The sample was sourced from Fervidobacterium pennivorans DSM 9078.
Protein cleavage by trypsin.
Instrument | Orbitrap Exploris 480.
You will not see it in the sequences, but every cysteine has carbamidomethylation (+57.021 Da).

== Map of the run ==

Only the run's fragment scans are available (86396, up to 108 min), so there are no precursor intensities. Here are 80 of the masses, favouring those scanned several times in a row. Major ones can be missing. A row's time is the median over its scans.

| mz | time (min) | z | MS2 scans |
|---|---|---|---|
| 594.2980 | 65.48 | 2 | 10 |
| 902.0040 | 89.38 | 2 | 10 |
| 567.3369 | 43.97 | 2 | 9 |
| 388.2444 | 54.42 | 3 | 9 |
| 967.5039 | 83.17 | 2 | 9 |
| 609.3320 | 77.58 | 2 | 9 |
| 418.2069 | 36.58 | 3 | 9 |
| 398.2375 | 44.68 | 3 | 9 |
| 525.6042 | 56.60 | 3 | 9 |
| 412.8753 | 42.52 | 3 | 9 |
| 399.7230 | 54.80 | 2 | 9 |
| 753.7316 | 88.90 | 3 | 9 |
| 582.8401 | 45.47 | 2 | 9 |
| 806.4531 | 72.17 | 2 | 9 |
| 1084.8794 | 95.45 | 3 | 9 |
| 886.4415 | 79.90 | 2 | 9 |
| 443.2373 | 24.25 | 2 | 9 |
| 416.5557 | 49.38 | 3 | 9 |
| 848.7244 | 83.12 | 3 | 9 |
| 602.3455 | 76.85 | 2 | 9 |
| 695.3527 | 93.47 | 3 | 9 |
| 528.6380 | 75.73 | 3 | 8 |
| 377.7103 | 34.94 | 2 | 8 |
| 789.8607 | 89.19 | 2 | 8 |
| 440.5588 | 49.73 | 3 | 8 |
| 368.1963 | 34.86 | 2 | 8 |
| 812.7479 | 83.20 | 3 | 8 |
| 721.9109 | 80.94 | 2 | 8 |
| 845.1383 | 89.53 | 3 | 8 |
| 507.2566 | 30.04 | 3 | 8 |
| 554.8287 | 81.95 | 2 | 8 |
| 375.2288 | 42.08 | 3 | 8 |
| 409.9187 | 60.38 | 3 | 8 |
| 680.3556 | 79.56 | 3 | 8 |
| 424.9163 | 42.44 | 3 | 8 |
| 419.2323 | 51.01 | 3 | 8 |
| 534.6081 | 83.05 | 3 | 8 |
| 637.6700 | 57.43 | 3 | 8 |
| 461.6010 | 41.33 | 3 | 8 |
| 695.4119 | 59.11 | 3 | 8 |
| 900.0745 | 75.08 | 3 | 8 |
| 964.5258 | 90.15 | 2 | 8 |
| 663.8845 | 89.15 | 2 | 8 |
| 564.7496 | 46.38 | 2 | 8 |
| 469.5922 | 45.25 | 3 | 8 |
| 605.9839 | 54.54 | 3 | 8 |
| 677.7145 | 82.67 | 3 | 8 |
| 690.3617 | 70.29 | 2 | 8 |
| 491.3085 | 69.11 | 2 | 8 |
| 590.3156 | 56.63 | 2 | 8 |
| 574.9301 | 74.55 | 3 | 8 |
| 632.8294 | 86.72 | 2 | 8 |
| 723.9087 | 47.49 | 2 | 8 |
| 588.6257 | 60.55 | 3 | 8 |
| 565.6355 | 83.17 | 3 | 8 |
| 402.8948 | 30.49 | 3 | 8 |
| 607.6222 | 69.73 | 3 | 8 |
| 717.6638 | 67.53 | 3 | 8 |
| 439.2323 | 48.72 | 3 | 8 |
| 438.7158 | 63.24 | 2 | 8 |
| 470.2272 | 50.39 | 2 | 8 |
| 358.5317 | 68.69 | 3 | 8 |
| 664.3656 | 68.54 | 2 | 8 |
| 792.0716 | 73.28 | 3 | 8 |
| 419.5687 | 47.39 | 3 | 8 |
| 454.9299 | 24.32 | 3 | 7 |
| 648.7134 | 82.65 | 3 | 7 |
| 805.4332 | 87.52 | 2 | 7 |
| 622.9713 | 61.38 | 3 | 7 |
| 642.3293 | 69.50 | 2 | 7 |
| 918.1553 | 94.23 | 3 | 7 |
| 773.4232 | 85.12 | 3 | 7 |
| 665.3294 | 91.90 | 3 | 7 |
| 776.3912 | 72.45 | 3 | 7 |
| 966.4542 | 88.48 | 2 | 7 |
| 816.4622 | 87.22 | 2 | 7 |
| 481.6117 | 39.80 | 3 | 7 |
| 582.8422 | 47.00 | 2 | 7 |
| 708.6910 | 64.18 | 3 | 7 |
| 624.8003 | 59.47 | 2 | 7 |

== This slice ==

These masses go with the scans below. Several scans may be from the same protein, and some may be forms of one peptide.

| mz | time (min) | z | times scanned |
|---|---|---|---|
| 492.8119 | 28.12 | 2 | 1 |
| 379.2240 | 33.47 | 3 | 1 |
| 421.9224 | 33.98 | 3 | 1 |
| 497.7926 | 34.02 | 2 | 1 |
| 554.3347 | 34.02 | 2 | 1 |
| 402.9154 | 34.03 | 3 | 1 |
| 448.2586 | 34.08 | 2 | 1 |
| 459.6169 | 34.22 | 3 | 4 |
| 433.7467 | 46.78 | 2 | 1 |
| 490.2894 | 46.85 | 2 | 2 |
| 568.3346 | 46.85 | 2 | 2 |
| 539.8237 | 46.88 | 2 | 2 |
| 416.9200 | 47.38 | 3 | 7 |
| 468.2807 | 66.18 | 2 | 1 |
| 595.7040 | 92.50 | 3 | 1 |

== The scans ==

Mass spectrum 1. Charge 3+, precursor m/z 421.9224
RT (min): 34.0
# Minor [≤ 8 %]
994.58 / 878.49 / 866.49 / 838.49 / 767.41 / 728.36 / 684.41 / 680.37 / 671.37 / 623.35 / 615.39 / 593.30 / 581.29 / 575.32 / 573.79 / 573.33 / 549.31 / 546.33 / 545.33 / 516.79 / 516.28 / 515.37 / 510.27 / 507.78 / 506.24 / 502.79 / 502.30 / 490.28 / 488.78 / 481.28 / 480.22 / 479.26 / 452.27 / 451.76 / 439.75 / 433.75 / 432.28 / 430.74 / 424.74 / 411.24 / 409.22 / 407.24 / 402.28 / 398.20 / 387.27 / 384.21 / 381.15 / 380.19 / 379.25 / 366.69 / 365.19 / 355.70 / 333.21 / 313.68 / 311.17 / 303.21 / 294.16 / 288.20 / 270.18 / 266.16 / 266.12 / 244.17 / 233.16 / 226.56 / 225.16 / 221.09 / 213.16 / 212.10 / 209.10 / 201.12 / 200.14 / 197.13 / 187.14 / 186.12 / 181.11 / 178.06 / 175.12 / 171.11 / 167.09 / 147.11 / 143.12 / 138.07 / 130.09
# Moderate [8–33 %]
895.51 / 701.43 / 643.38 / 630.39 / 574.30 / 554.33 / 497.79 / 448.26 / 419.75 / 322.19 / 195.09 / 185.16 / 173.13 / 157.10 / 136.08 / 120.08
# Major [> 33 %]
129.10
Best candidate: GVIVGHADIVRK (prob. 99%)
Fragment ions: 129.10 is a2; 448.26 is y8^2; 701.43 is y6; 497.79 is y9^2; 419.75 is y7^2; 895.51 is y8; 185.16 is VI-CO internal; 157.10 is b2; 195.09 is GH internal; 554.33 is y10^2; 630.39 is y5; 515.37 is y4; 167.09 is GH-CO internal; 147.11 is y1; 294.16 is VGH internal; 270.18 is b3; 213.16 is VI internal; 130.09 is y1-NH3; 266.12 is GHA internal; 209.10 is HA internal; 838.49 is y7; 402.28 is y3; 411.24 is y7-NH3^2; 303.21 is y2; 365.19 is VGHA internal; 994.58 is y9; 407.24 is IVGH internal; 481.28 is b10^2; 439.75 is y8-NH3^2; 878.49 is y8-NH3; 684.41 is y6-NH3; 181.11 is HA-CO internal; 381.15 is GHAD internal

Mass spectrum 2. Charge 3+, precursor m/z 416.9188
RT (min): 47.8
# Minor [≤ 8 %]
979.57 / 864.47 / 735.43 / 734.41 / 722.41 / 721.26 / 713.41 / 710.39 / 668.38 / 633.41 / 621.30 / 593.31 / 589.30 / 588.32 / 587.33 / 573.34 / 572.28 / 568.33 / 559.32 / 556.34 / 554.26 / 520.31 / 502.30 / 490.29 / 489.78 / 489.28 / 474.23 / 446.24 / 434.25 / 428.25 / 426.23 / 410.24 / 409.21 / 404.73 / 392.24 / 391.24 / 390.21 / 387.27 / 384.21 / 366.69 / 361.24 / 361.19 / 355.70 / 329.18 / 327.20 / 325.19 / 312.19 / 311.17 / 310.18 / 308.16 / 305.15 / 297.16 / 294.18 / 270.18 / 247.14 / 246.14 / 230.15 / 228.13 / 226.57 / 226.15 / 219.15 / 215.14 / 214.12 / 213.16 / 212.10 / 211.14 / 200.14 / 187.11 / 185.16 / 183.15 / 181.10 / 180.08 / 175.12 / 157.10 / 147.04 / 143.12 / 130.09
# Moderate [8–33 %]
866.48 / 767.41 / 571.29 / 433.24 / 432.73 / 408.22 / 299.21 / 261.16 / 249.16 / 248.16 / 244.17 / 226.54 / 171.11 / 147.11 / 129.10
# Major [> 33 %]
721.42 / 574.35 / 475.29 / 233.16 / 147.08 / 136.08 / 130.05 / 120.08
Best candidate: IGVIVGHADIVR (prob. 90%)
Fragment ions: 767.41 is y7; 171.11 is b2; 866.48 is y8; 175.12 is y1; 143.12 is a2; 490.29 is y9^2; 573.34 is y5; 355.70 is y6^2; 270.18 is b3; 559.32 is y11-H2O^2; 387.27 is y3; 710.39 is y6; 384.21 is y7^2; 568.33 is y11^2; 979.57 is y9; 502.30 is y4
Likely also present: LFVGGITK (2+, m/z 417.76): 147.11 is y1; 248.16 is y2; 261.16 is b2; 361.24 is y3; 475.29 is y5; 574.35 is y6; 721.42 is y7

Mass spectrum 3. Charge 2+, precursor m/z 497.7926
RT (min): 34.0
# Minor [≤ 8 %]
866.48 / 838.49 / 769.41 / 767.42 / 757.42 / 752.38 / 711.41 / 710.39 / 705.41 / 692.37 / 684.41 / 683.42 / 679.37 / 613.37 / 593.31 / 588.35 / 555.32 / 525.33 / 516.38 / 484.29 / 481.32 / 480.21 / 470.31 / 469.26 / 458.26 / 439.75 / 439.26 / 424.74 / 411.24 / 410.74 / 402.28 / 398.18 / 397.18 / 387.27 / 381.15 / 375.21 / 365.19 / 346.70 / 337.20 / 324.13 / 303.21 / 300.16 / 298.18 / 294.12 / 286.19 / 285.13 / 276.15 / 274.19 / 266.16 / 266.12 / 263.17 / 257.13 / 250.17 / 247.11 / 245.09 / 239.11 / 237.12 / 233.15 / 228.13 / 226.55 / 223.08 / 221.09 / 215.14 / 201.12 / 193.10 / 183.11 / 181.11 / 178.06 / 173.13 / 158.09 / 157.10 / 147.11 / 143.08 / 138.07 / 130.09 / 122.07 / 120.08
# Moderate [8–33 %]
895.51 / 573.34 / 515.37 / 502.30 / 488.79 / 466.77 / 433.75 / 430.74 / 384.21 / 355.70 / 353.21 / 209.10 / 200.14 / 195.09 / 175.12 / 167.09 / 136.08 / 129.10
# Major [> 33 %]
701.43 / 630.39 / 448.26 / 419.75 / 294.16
Relative to scan 1, this peptide measures about 269.17 Da lighter. Recurring here: that scan's y3, y4, y5, y6, y7, y7^2, y8 and y8^2.
Best candidate: VGHADIVRK (prob. 99%)
Fragment ions: 701.43 is y6; 419.75 is y7^2; 448.26 is y8^2; 630.39 is y5; 294.16 is b3; 195.09 is GH internal; 129.10 is a2; 515.37 is y4; 209.10 is HA internal; 167.09 is GH-CO internal; 895.51 is y8; 488.79 is p-H2O^2; 365.19 is b4; 276.15 is b3-H2O; 181.11 is HA-CO internal; 838.49 is y7; 424.74 is b8^2; 266.12 is GHA internal; 147.11 is y1; 402.28 is y3; 410.74 is y7-H2O^2; 266.16 is a3; 684.41 is y6-NH3; 337.20 is a4; 324.13 is HAD internal; 303.21 is y2; 411.24 is y7-NH3^2; 157.10 is b2; 130.09 is y1-NH3; 286.19 is y2-NH3; 593.31 is b6; 683.42 is y6-H2O; 381.15 is GHAD internal; 439.75 is y8-NH3^2; 300.16 is ADI internal; 692.37 is b7; 484.29 is DIVR internal; 439.26 is y8-H2O^2

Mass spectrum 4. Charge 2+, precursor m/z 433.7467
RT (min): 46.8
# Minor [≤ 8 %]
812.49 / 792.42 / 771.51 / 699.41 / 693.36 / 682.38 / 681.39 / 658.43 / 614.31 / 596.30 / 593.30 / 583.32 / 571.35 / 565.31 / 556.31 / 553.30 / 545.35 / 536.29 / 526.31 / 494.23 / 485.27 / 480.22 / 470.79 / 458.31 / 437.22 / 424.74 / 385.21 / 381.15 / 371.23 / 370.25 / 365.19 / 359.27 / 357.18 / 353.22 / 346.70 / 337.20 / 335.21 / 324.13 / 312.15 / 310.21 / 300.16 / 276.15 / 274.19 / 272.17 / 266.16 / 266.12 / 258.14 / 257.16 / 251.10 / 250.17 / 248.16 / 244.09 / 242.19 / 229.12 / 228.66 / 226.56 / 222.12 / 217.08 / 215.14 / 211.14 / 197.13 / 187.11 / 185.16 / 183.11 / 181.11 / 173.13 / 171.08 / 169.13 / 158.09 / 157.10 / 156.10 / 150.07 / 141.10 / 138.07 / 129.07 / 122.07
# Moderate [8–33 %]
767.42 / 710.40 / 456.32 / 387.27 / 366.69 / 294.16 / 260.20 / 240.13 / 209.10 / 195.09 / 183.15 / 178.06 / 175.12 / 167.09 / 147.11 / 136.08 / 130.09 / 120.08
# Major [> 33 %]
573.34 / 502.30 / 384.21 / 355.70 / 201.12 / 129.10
Compared with scan 3, this peptide measures about 128.09 Da lighter. The peaks in common include that scan's b2, b3, b4 and b6. Moved by the same mass: that scan's y2 to 175.12 (y1 here), y3 to 274.19 (y2 here), y4 to 387.27 (y3 here), y5 to 502.30 (y4 here), y6 to 573.34 (y5 here).
Best candidate: VGHADIVR (prob. 99%)
Fragment ions: 573.34 is y5; 355.70 is y6^2; 201.12 is DI-CO internal; 129.10 is a2; 384.21 is y7^2; 502.30 is y4; 175.12 is y1; 195.09 is GH internal; 387.27 is y3; 294.16 is b3; 767.42 is y7; 167.09 is GH-CO internal; 209.10 is HA internal; 710.40 is y6; 181.11 is HA-CO internal; 158.09 is y1-NH3; 257.16 is y2-NH3; 276.15 is b3-H2O; 266.12 is GHA internal; 593.30 is b6; 480.22 is b5; 157.10 is b2; 229.12 is DI internal; 274.19 is y2; 424.74 is p-H2O^2; 324.13 is HAD internal; 485.27 is y4-NH3; 300.16 is ADI internal; 266.16 is a3; 381.15 is GHAD internal; 365.19 is b4; 437.22 is HADI internal; 556.31 is y5-NH3; 337.20 is a4; 370.25 is y3-NH3; 693.36 is y6-NH3

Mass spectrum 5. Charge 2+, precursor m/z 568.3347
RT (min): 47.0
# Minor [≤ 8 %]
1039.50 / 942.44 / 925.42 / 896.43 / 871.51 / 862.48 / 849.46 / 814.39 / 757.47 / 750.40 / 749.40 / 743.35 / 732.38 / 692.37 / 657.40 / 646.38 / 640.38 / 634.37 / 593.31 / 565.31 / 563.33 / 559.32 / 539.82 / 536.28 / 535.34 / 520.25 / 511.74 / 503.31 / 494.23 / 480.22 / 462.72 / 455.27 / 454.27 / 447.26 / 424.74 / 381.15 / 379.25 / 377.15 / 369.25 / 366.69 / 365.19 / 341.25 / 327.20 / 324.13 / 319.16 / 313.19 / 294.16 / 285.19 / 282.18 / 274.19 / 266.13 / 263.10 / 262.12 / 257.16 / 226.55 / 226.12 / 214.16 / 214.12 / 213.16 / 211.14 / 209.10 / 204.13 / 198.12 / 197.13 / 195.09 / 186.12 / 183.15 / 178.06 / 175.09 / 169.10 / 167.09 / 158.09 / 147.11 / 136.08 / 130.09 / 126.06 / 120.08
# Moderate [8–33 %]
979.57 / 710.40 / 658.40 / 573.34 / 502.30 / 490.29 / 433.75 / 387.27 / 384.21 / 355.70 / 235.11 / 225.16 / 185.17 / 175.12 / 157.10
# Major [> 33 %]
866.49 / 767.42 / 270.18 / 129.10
Against scan 2, the neutral mass is about 113.08 Da lighter. Recurring here: scan 2's y5, y6, y6^2, y7, y7^2, y8, y9 and y9^2. Moved by the same mass: scan 2's b3 to 157.10 (b2 here).
Best candidate: GVIVGHADIVR (prob. 99%)
Fragment ions: 767.42 is y7; 866.49 is y8; 270.18 is b3; 129.10 is a2; 573.34 is y5; 384.21 is y7^2; 433.75 is y8^2; 355.70 is y6^2; 710.40 is y6; 175.12 is y1; 157.10 is b2; 979.57 is y9; 387.27 is y3; 185.17 is VI-CO internal; 490.29 is y9^2; 502.30 is y4; 195.09 is GH internal; 213.16 is VI internal; 750.40 is y7-NH3; 749.40 is b8; 294.16 is VGH internal; 535.34 is a6; 274.19 is y2; 381.15 is GHAD internal; 167.09 is GH-CO internal; 849.46 is y8-NH3; 563.33 is b6; 158.09 is y1-NH3; 257.16 is y2-NH3; 369.25 is b4; 341.25 is a4; 862.48 is b9; 266.13 is GHA internal; 209.10 is HA internal; 365.19 is VGHA internal; 424.74 is y8-H2O^2; 324.13 is HAD internal; 539.82 is y10^2; 634.37 is b7

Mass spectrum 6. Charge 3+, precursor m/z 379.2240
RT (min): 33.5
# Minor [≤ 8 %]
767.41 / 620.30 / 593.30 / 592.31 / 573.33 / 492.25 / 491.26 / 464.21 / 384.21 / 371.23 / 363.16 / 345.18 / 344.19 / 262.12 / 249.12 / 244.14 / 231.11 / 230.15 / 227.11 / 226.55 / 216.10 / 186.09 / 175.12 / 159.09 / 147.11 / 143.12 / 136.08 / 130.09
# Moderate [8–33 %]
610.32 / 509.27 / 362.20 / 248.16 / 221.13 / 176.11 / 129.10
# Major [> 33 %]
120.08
Best candidate: GVIVGHADIVR (prob. 35%)
Fragment ions: 129.10 is a2; 175.12 is y1; 767.41 is y7; 573.33 is y5; 384.21 is y7^2

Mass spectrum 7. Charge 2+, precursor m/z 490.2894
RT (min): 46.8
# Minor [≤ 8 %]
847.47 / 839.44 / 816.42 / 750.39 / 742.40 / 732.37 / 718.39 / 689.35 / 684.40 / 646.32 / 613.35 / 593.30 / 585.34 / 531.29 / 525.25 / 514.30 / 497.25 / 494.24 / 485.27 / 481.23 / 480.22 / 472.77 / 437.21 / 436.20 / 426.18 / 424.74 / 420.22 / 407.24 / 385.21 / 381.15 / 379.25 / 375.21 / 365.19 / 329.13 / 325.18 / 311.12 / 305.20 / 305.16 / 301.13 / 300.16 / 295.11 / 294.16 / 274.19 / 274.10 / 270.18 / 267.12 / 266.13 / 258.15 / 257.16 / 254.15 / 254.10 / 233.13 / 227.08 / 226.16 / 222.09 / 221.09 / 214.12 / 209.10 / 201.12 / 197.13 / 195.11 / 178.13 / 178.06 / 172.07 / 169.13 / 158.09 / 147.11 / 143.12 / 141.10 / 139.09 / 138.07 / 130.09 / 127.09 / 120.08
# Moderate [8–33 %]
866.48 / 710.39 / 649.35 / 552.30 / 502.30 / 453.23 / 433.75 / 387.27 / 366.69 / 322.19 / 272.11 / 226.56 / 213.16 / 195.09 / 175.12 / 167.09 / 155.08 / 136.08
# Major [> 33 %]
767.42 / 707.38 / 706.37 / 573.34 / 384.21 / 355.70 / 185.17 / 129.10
Relative to scan 4, the neutral mass is about 113.09 Da heavier. Recurring here: that scan's y2, y3, y4, y5, y6, y6^2, y7 and y7^2. Moved by the same mass: that scan's b2 to 270.18 (b3 here), b3 to 407.24 (b4 here), b5 to 593.30 (b6 here).
Best candidate: IVGHADIVR (prob. 99%)
Fragment ions: 767.42 is y7; 185.17 is a2; 573.34 is y5; 384.21 is y7^2; 355.70 is y6^2; 433.75 is y8^2; 175.12 is y1; 195.09 is GH internal; 502.30 is y4; 387.27 is y3; 866.48 is y8; 167.09 is GH-CO internal; 213.16 is b2; 710.39 is y6; 593.30 is b6; 294.16 is VGH internal; 381.15 is GHAD internal; 379.25 is a4; 266.13 is GHA internal; 158.09 is y1-NH3; 750.39 is y7-NH3; 257.16 is y2-NH3; 407.24 is b4; 209.10 is HA internal; 274.19 is y2; 270.18 is b3; 424.74 is y8-H2O^2; 375.21 is y7-H2O^2; 300.16 is ADI internal; 485.27 is y4-NH3; 365.19 is VGHA internal

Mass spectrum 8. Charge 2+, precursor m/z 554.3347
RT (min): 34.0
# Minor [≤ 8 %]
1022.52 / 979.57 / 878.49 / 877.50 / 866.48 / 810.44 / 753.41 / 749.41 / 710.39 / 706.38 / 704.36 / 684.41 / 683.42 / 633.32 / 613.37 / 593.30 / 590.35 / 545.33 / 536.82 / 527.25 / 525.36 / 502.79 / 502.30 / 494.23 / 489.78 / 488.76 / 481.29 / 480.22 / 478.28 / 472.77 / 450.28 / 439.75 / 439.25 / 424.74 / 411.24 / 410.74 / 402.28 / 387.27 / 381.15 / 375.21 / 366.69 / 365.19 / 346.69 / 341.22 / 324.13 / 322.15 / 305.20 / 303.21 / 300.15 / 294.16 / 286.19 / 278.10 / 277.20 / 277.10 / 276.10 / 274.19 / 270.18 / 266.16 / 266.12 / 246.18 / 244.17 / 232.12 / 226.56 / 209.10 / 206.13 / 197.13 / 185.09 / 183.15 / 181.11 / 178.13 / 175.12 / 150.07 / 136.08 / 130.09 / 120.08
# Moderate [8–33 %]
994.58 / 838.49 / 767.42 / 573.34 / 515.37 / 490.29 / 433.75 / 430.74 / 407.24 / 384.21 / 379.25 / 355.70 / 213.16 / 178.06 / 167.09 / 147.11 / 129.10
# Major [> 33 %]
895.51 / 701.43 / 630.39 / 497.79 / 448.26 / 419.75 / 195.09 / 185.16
Compared with scan 3, the neutral mass is about 113.08 Da heavier. Recurring here: scan 3's y3, y4, y5, y6, y7, y7^2, y8 and y8^2. Moved by the same mass, divided by the ion's charge: that scan's b2 to 270.18 (b3 here), b3 to 407.24 (b4 here), b4 to 478.28 (b5 here), b6 to 706.38 (b7 here), b8^2 to 481.29 (b9^2 here).
Best candidate: IVGHADIVRK (prob. 99%)
Fragment ions: 895.51 is y8; 701.43 is y6; 448.26 is y8^2; 185.16 is a2; 419.75 is y7^2; 497.79 is y9^2; 195.09 is GH internal; 630.39 is y5; 167.09 is GH-CO internal; 515.37 is y4; 213.16 is b2; 379.25 is a4; 129.10 is y1-H2O; 838.49 is y7; 994.58 is y9; 407.24 is b4; 147.11 is y1; 294.16 is VGH internal; 266.12 is GHA internal; 593.30 is b6; 545.33 is p-H2O^2; 402.28 is y3; 209.10 is HA internal; 878.49 is y8-NH3; 381.15 is GHAD internal; 303.21 is y2; 478.28 is b5; 481.29 is b9^2; 130.09 is y1-NH3; 365.19 is VGHA internal; 270.18 is b3; 684.41 is y6-NH3; 439.75 is y8-NH3^2; 439.25 is y8-H2O^2; 410.74 is y7-H2O^2; 450.28 is a5; 683.42 is y6-H2O; 877.50 is y8-H2O; 706.38 is b7; 411.24 is y7-NH3^2; 613.37 is y5-NH3; 181.11 is HA-CO internal; 472.77 is b9-NH3^2; 324.13 is HAD internal; 286.19 is y2-NH3; 300.15 is ADI internal

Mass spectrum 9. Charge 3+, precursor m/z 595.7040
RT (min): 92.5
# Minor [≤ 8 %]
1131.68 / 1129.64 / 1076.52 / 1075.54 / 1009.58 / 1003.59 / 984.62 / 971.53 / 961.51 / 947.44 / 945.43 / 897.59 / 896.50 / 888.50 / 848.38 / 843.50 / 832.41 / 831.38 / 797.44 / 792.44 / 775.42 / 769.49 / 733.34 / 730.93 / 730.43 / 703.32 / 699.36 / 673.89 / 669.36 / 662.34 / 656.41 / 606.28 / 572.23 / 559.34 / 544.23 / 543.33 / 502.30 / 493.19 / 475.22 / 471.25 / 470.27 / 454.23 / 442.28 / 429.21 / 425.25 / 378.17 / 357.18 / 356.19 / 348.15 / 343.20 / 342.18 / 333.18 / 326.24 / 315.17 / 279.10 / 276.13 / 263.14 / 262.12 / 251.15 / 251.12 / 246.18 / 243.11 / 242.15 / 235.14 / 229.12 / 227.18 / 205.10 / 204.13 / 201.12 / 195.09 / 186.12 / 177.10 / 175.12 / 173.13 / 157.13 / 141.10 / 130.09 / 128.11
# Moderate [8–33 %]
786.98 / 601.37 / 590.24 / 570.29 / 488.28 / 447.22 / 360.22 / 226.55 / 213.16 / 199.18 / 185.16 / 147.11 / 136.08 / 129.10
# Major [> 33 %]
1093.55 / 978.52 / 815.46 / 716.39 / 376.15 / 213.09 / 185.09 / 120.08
Best candidate: VILLNTFSKILTPGLR (prob. 99%)
Fragment ions: 120.08 is imm. F; 185.16 is a2; 213.16 is b2; 786.98 is y14^2; 984.62 is y9; 442.28 is y4; 769.49 is y7; 656.41 is y6; 543.33 is y5; 1131.68 is y10; 897.59 is y8; 673.89 is y12^2; 730.93 is y13^2 M+1; 730.43 is y13^2; 175.12 is y1; 326.24 is b3
Likely also present: VTFLGHAAVLISEIEGK (3+, m/z 595.34): 147.11 is y1; 201.12 is b2; 204.13 is y2; 662.34 is y6; 775.42 is y7; 797.44 is b8; 888.50 is y8; 896.50 is b9; 1009.58 is b10; 1129.64 is y11

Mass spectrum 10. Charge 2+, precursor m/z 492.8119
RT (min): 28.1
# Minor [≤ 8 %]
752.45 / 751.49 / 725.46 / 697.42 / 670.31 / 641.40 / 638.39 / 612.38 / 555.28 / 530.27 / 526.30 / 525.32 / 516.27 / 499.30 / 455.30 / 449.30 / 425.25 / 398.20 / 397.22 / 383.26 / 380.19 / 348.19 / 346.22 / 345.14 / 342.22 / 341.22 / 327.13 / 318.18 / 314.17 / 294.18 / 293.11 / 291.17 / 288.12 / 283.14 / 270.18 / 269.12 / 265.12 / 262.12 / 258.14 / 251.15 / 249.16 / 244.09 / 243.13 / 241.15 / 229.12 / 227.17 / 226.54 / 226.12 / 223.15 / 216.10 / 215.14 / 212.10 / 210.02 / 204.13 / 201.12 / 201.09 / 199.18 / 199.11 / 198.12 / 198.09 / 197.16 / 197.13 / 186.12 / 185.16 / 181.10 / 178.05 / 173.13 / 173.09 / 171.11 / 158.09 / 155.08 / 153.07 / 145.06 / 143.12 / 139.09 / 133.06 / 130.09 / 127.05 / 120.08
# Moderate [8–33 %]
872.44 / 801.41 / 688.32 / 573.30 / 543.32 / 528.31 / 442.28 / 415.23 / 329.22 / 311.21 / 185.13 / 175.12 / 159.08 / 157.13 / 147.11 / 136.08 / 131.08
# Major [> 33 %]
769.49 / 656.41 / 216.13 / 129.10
Relative to scan 9, the neutral mass is about 800.48 Da lighter. The peaks in common include that scan's y1, y4, y5, y6 and y7.
Best candidate: SKILTPGLR (prob. 99%)
Fragment ions: 769.49 is y7; 656.41 is y6; 216.13 is b2; 543.32 is y5; 442.28 is y4; 329.22 is b3; 175.12 is y1; 311.21 is b3-H2O; 425.25 is y4-NH3; 198.12 is b2-H2O; 199.11 is b2-NH3; 638.39 is y6-H2O; 449.30 is y8^2; 526.30 is y5-NH3; 158.09 is y1-NH3; 697.42 is b7; 751.49 is y7-H2O

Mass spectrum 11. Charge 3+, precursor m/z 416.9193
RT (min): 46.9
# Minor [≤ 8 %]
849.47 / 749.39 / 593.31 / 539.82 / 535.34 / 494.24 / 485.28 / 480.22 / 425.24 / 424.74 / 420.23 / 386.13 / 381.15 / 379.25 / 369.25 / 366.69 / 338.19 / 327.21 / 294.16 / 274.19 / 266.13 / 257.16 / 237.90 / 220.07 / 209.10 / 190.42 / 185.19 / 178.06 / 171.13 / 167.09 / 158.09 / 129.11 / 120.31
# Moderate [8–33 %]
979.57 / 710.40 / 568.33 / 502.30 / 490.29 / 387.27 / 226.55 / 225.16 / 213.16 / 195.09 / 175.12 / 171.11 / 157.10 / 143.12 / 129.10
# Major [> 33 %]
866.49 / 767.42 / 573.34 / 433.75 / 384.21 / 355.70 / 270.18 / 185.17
The same precursor as scan 2. Recurring here: that scan's y6, y6^2, y7, y7^2, y8, y9, y9^2 and y11^2.
Best candidate: IGVIVGHADIVR (prob. 99%)
Fragment ions: 767.42 is y7; 866.49 is y8; 573.34 is y5; 355.70 is y6^2; 433.75 is y8^2; 384.21 is y7^2; 185.17 is VI-CO internal; 270.18 is b3; 129.10 is GV-CO internal; 710.40 is y6; 171.11 is b2; 175.12 is y1; 502.30 is y4; 387.27 is y3; 490.29 is y9^2; 213.16 is VI internal; 568.33 is y11^2; 979.57 is y9; 157.10 is GV internal; 195.09 is GH internal; 143.12 is a2; 294.16 is VGH internal; 539.82 is y10^2; 274.19 is y2; 167.09 is GH-CO internal; 381.15 is GHAD internal; 266.13 is GHA internal; 257.16 is y2-NH3; 424.74 is y8-H2O^2; 209.10 is HA internal; 158.09 is y1-NH3; 129.11 is imm. R; 485.28 is y4-NH3

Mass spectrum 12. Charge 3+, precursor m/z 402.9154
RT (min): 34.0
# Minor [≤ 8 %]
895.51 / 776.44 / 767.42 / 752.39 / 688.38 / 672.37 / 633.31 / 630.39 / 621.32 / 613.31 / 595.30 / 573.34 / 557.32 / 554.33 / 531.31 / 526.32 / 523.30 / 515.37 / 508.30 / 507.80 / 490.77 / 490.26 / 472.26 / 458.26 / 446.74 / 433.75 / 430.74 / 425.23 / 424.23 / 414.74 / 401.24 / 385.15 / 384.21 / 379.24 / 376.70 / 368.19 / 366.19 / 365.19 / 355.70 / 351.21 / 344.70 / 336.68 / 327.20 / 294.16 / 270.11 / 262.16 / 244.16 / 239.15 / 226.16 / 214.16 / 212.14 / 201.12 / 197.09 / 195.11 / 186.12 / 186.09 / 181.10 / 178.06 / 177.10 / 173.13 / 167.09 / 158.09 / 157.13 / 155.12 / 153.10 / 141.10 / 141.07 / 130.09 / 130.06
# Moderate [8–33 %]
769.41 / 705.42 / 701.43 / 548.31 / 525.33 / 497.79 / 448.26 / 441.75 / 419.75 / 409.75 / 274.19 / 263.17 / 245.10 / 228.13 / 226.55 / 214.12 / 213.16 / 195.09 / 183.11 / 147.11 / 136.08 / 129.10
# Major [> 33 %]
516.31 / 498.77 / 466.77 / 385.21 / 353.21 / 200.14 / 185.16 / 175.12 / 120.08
Compared with scan 1, this peptide measures about 57.02 Da lighter. The peaks in common include that scan's y4, y5, y6, y7^2, y8, y8^2, y9^2 and y10^2. Shifted by that mass: that scan's b3 to 213.16 (b2 here).
Best candidate: VIVGHADIVRK (prob. 98%)
Fragment ions: 185.16 is a2; 213.16 is b2; 701.43 is y6; 129.10 is y1-H2O; 497.79 is y9^2; 448.26 is y8^2; 419.75 is y7^2; 147.11 is y1; 895.51 is y8; 630.39 is y5; 294.16 is VGH internal; 554.33 is y10^2; 130.09 is y1-NH3; 515.37 is y4; 351.21 is y6^2; 365.19 is VGHA internal

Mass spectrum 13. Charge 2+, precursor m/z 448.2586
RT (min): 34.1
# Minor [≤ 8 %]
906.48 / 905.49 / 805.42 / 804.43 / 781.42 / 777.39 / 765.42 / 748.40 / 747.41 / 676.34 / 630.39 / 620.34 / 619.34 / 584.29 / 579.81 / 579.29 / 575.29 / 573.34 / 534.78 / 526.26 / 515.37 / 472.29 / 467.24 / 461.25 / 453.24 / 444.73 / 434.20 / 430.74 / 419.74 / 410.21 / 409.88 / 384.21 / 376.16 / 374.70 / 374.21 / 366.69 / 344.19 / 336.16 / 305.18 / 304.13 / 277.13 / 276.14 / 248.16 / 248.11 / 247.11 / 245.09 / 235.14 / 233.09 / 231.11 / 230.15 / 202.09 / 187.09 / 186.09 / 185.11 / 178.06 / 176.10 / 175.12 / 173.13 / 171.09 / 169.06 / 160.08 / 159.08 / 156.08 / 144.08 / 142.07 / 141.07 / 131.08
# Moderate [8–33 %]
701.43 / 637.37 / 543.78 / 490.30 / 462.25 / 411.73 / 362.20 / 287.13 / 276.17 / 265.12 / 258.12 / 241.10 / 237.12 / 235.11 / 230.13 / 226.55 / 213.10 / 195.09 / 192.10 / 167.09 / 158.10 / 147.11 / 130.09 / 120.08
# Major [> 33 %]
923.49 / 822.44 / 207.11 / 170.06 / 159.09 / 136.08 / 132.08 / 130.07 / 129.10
Relative to scan 3, the neutral mass is about 99.07 Da lighter. The peaks in common include scan 3's y1, y4, y5, y6 and y7^2. Shifted by that mass: scan 3's b3 to 195.09 (b2 here).
Best candidate: GHADIVRK (prob. 75%)
Fragment ions: 129.10 is y1-H2O; 195.09 is b2; 701.43 is y6; 130.09 is y1-NH3; 147.11 is y1; 167.09 is a2; 630.39 is y5; 366.69 is b7-NH3^2; 515.37 is y4; 419.74 is y7^2; 575.29 is b6-H2O

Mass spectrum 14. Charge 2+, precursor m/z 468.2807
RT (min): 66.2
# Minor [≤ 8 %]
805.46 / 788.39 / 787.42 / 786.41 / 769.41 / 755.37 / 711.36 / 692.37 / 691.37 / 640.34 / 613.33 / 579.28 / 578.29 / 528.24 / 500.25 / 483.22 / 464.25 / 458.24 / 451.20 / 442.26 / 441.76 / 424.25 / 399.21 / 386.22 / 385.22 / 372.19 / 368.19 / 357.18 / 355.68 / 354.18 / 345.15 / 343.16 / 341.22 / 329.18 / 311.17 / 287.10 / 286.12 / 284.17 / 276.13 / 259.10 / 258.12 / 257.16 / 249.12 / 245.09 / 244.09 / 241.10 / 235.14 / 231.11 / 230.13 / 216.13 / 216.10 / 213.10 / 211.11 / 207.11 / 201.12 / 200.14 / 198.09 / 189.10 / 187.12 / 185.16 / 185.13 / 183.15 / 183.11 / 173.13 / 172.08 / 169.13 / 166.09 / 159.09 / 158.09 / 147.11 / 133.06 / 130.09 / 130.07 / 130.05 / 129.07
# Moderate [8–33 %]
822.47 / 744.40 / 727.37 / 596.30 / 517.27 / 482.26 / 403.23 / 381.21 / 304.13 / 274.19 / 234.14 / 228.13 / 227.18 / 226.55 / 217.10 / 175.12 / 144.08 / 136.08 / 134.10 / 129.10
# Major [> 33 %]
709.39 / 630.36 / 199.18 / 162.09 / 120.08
Best candidate: ILLNTFSK (prob. 99%)
Fragment ions: 120.08 is imm. F; 199.18 is a2; 709.39 is y6; 129.10 is y1-H2O; 822.47 is y7; 227.18 is b2; 596.30 is y5; 234.14 is y2; 482.26 is y4; 403.23 is y7-NH3^2; 381.21 is y3; 147.11 is y1; 329.18 is LNT internal; 311.17 is LNT-H2O internal; 130.09 is y1-NH3; 579.28 is y5-NH3; 691.37 is y6-H2O; 216.13 is y2-H2O; 578.29 is y5-H2O; 442.26 is LLNT internal; 464.25 is y4-H2O; 341.22 is LLN internal

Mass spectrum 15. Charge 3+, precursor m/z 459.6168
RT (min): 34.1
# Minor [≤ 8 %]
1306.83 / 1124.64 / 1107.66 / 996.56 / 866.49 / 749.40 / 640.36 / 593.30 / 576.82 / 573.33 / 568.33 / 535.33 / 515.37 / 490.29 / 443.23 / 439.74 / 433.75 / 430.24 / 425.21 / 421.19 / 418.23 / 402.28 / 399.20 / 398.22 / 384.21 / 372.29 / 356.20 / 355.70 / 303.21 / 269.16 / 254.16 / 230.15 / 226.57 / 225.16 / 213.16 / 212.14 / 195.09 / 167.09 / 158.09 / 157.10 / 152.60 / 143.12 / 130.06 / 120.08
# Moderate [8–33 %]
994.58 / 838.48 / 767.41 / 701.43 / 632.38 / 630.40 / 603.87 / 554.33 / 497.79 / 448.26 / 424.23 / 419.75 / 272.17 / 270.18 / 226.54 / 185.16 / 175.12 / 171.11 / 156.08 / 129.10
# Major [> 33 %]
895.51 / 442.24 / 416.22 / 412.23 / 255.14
Compared with scan 1, this peptide measures about 113.08 Da heavier. Recurring here: scan 1's y6, y7, y7^2, y8, y8^2, y9, y9^2 and y10^2. Moved by the same mass: that scan's b2 to 270.18 (b3 here).
Best candidate: IGVIVGHADIVRK (prob. 99%)
Fragment ions: 895.51 is y8; 632.38 is y12^2; 497.79 is y9^2; 448.26 is y8^2; 270.18 is b3; 129.10 is y1-H2O; 701.43 is y6; 994.58 is y9; 171.11 is b2; 554.33 is y10^2; 419.75 is y7^2; 630.40 is y5; 838.48 is y7; 603.87 is y11^2; 515.37 is y4; 143.12 is a2; 1107.66 is y10; 402.28 is y3; 303.21 is y2; 439.74 is y8-NH3^2

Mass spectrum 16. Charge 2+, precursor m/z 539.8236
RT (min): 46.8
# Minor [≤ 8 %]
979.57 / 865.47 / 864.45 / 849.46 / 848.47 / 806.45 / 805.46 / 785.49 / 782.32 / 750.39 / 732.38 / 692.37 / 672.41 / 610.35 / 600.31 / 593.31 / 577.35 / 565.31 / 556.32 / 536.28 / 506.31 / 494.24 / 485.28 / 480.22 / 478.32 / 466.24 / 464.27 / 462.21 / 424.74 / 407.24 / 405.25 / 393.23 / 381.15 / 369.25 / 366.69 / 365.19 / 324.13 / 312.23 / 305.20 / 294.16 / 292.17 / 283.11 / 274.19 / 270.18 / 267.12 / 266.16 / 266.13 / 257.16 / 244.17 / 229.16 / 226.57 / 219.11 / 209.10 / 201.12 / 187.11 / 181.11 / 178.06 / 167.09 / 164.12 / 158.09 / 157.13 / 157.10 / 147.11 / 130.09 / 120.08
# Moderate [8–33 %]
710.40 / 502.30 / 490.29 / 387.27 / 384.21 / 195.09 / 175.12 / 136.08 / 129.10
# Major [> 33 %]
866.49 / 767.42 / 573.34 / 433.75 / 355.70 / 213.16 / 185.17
Relative to scan 5, the neutral mass is about 57.02 Da lighter. Recurring here: that scan's y6, y6^2, y7, y7^2, y8, y8^2, y9 and y9^2. Shifted by that mass: that scan's b3 to 213.16 (b2 here), b4 to 312.23 (b3 here), b6 to 506.31 (b5 here), b7 to 577.35 (b6 here), b8 to 692.37 (b7 here).
Best candidate: VIVGHADIVR (prob. 99%)
Fragment ions: 185.17 is a2; 866.49 is y8; 767.42 is y7; 213.16 is b2; 573.34 is y5; 433.75 is y8^2; 355.70 is y6^2; 384.21 is y7^2; 175.12 is y1; 710.40 is y6; 387.27 is y3; 502.30 is y4; 129.10 is VG-CO internal; 490.29 is y9^2; 195.09 is GH internal; 294.16 is VGH internal; 692.37 is b7; 979.57 is y9; 167.09 is GH-CO internal; 849.46 is y8-NH3; 209.10 is HA internal; 478.32 is a5; 750.39 is y7-NH3; 158.09 is y1-NH3; 274.19 is y2; 381.15 is GHAD internal; 270.18 is IVG internal; 266.13 is GHA internal; 424.74 is y8-H2O^2; 365.19 is VGHA internal; 577.35 is b6; 257.16 is y2-NH3; 805.46 is b8; 506.31 is b5; 848.47 is y8-H2O; 369.25 is b4; 324.13 is HAD internal; 312.23 is b3; 157.10 is VG internal; 556.32 is y5-NH3; 181.11 is HA-CO internal; 407.24 is IVGH internal

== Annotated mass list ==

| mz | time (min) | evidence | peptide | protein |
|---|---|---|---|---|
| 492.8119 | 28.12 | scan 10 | SKILTPGLR | Transcriptional regulator with HTH domain and aminotransferase domain (H9UAE1) |
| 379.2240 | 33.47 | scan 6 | GVIVGHADIVR (only a guess) | Transcriptional regulator with HTH domain and aminotransferase domain (H9UAE1), if the peptide is right |
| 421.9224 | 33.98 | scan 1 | GVIVGHADIVRK | Transcriptional regulator with HTH domain and aminotransferase domain (H9UAE1) |
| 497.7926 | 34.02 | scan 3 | VGHADIVRK | Transcriptional regulator with HTH domain and aminotransferase domain (H9UAE1) |
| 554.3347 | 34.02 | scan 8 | IVGHADIVRK | Transcriptional regulator with HTH domain and aminotransferase domain (H9UAE1) |
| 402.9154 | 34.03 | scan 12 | VIVGHADIVRK | Transcriptional regulator with HTH domain and aminotransferase domain (H9UAE1) |
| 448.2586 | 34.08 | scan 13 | GHADIVRK (uncertain) | Transcriptional regulator with HTH domain and aminotransferase domain (H9UAE1), if the peptide is right |
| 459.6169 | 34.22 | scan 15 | IGVIVGHADIVRK | Transcriptional regulator with HTH domain and aminotransferase domain (H9UAE1) |
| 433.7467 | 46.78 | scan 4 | VGHADIVR | Transcriptional regulator with HTH domain and aminotransferase domain (H9UAE1) |
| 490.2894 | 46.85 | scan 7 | IVGHADIVR | Transcriptional regulator with HTH domain and aminotransferase domain (H9UAE1) |
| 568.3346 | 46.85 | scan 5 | GVIVGHADIVR | Transcriptional regulator with HTH domain and aminotransferase domain (H9UAE1) |
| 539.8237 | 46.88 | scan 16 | VIVGHADIVR | Transcriptional regulator with HTH domain and aminotransferase domain (H9UAE1) |
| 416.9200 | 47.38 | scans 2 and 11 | IGVIVGHADIVR | Transcriptional regulator with HTH domain and aminotransferase domain (H9UAE1) |
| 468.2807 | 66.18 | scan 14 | ILLNTFSK | Transcriptional regulator with HTH domain and aminotransferase domain (H9UAE1) |
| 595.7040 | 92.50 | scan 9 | VILLNTFSKILTPGLR | Transcriptional regulator with HTH domain and aminotransferase domain (H9UAE1) |

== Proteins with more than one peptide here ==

- Scans 1, 2, 3, 4, 5, 7, 8, 9, 10, 11, 12, 14, 15 and 16: 13 peptides of Transcriptional regulator with HTH domain and aminotransferase domain (Ferpe_0343, H9UAE1). These scans cover residues 238-266 of its 411 residues. Scans 6 and 13 may belong here too.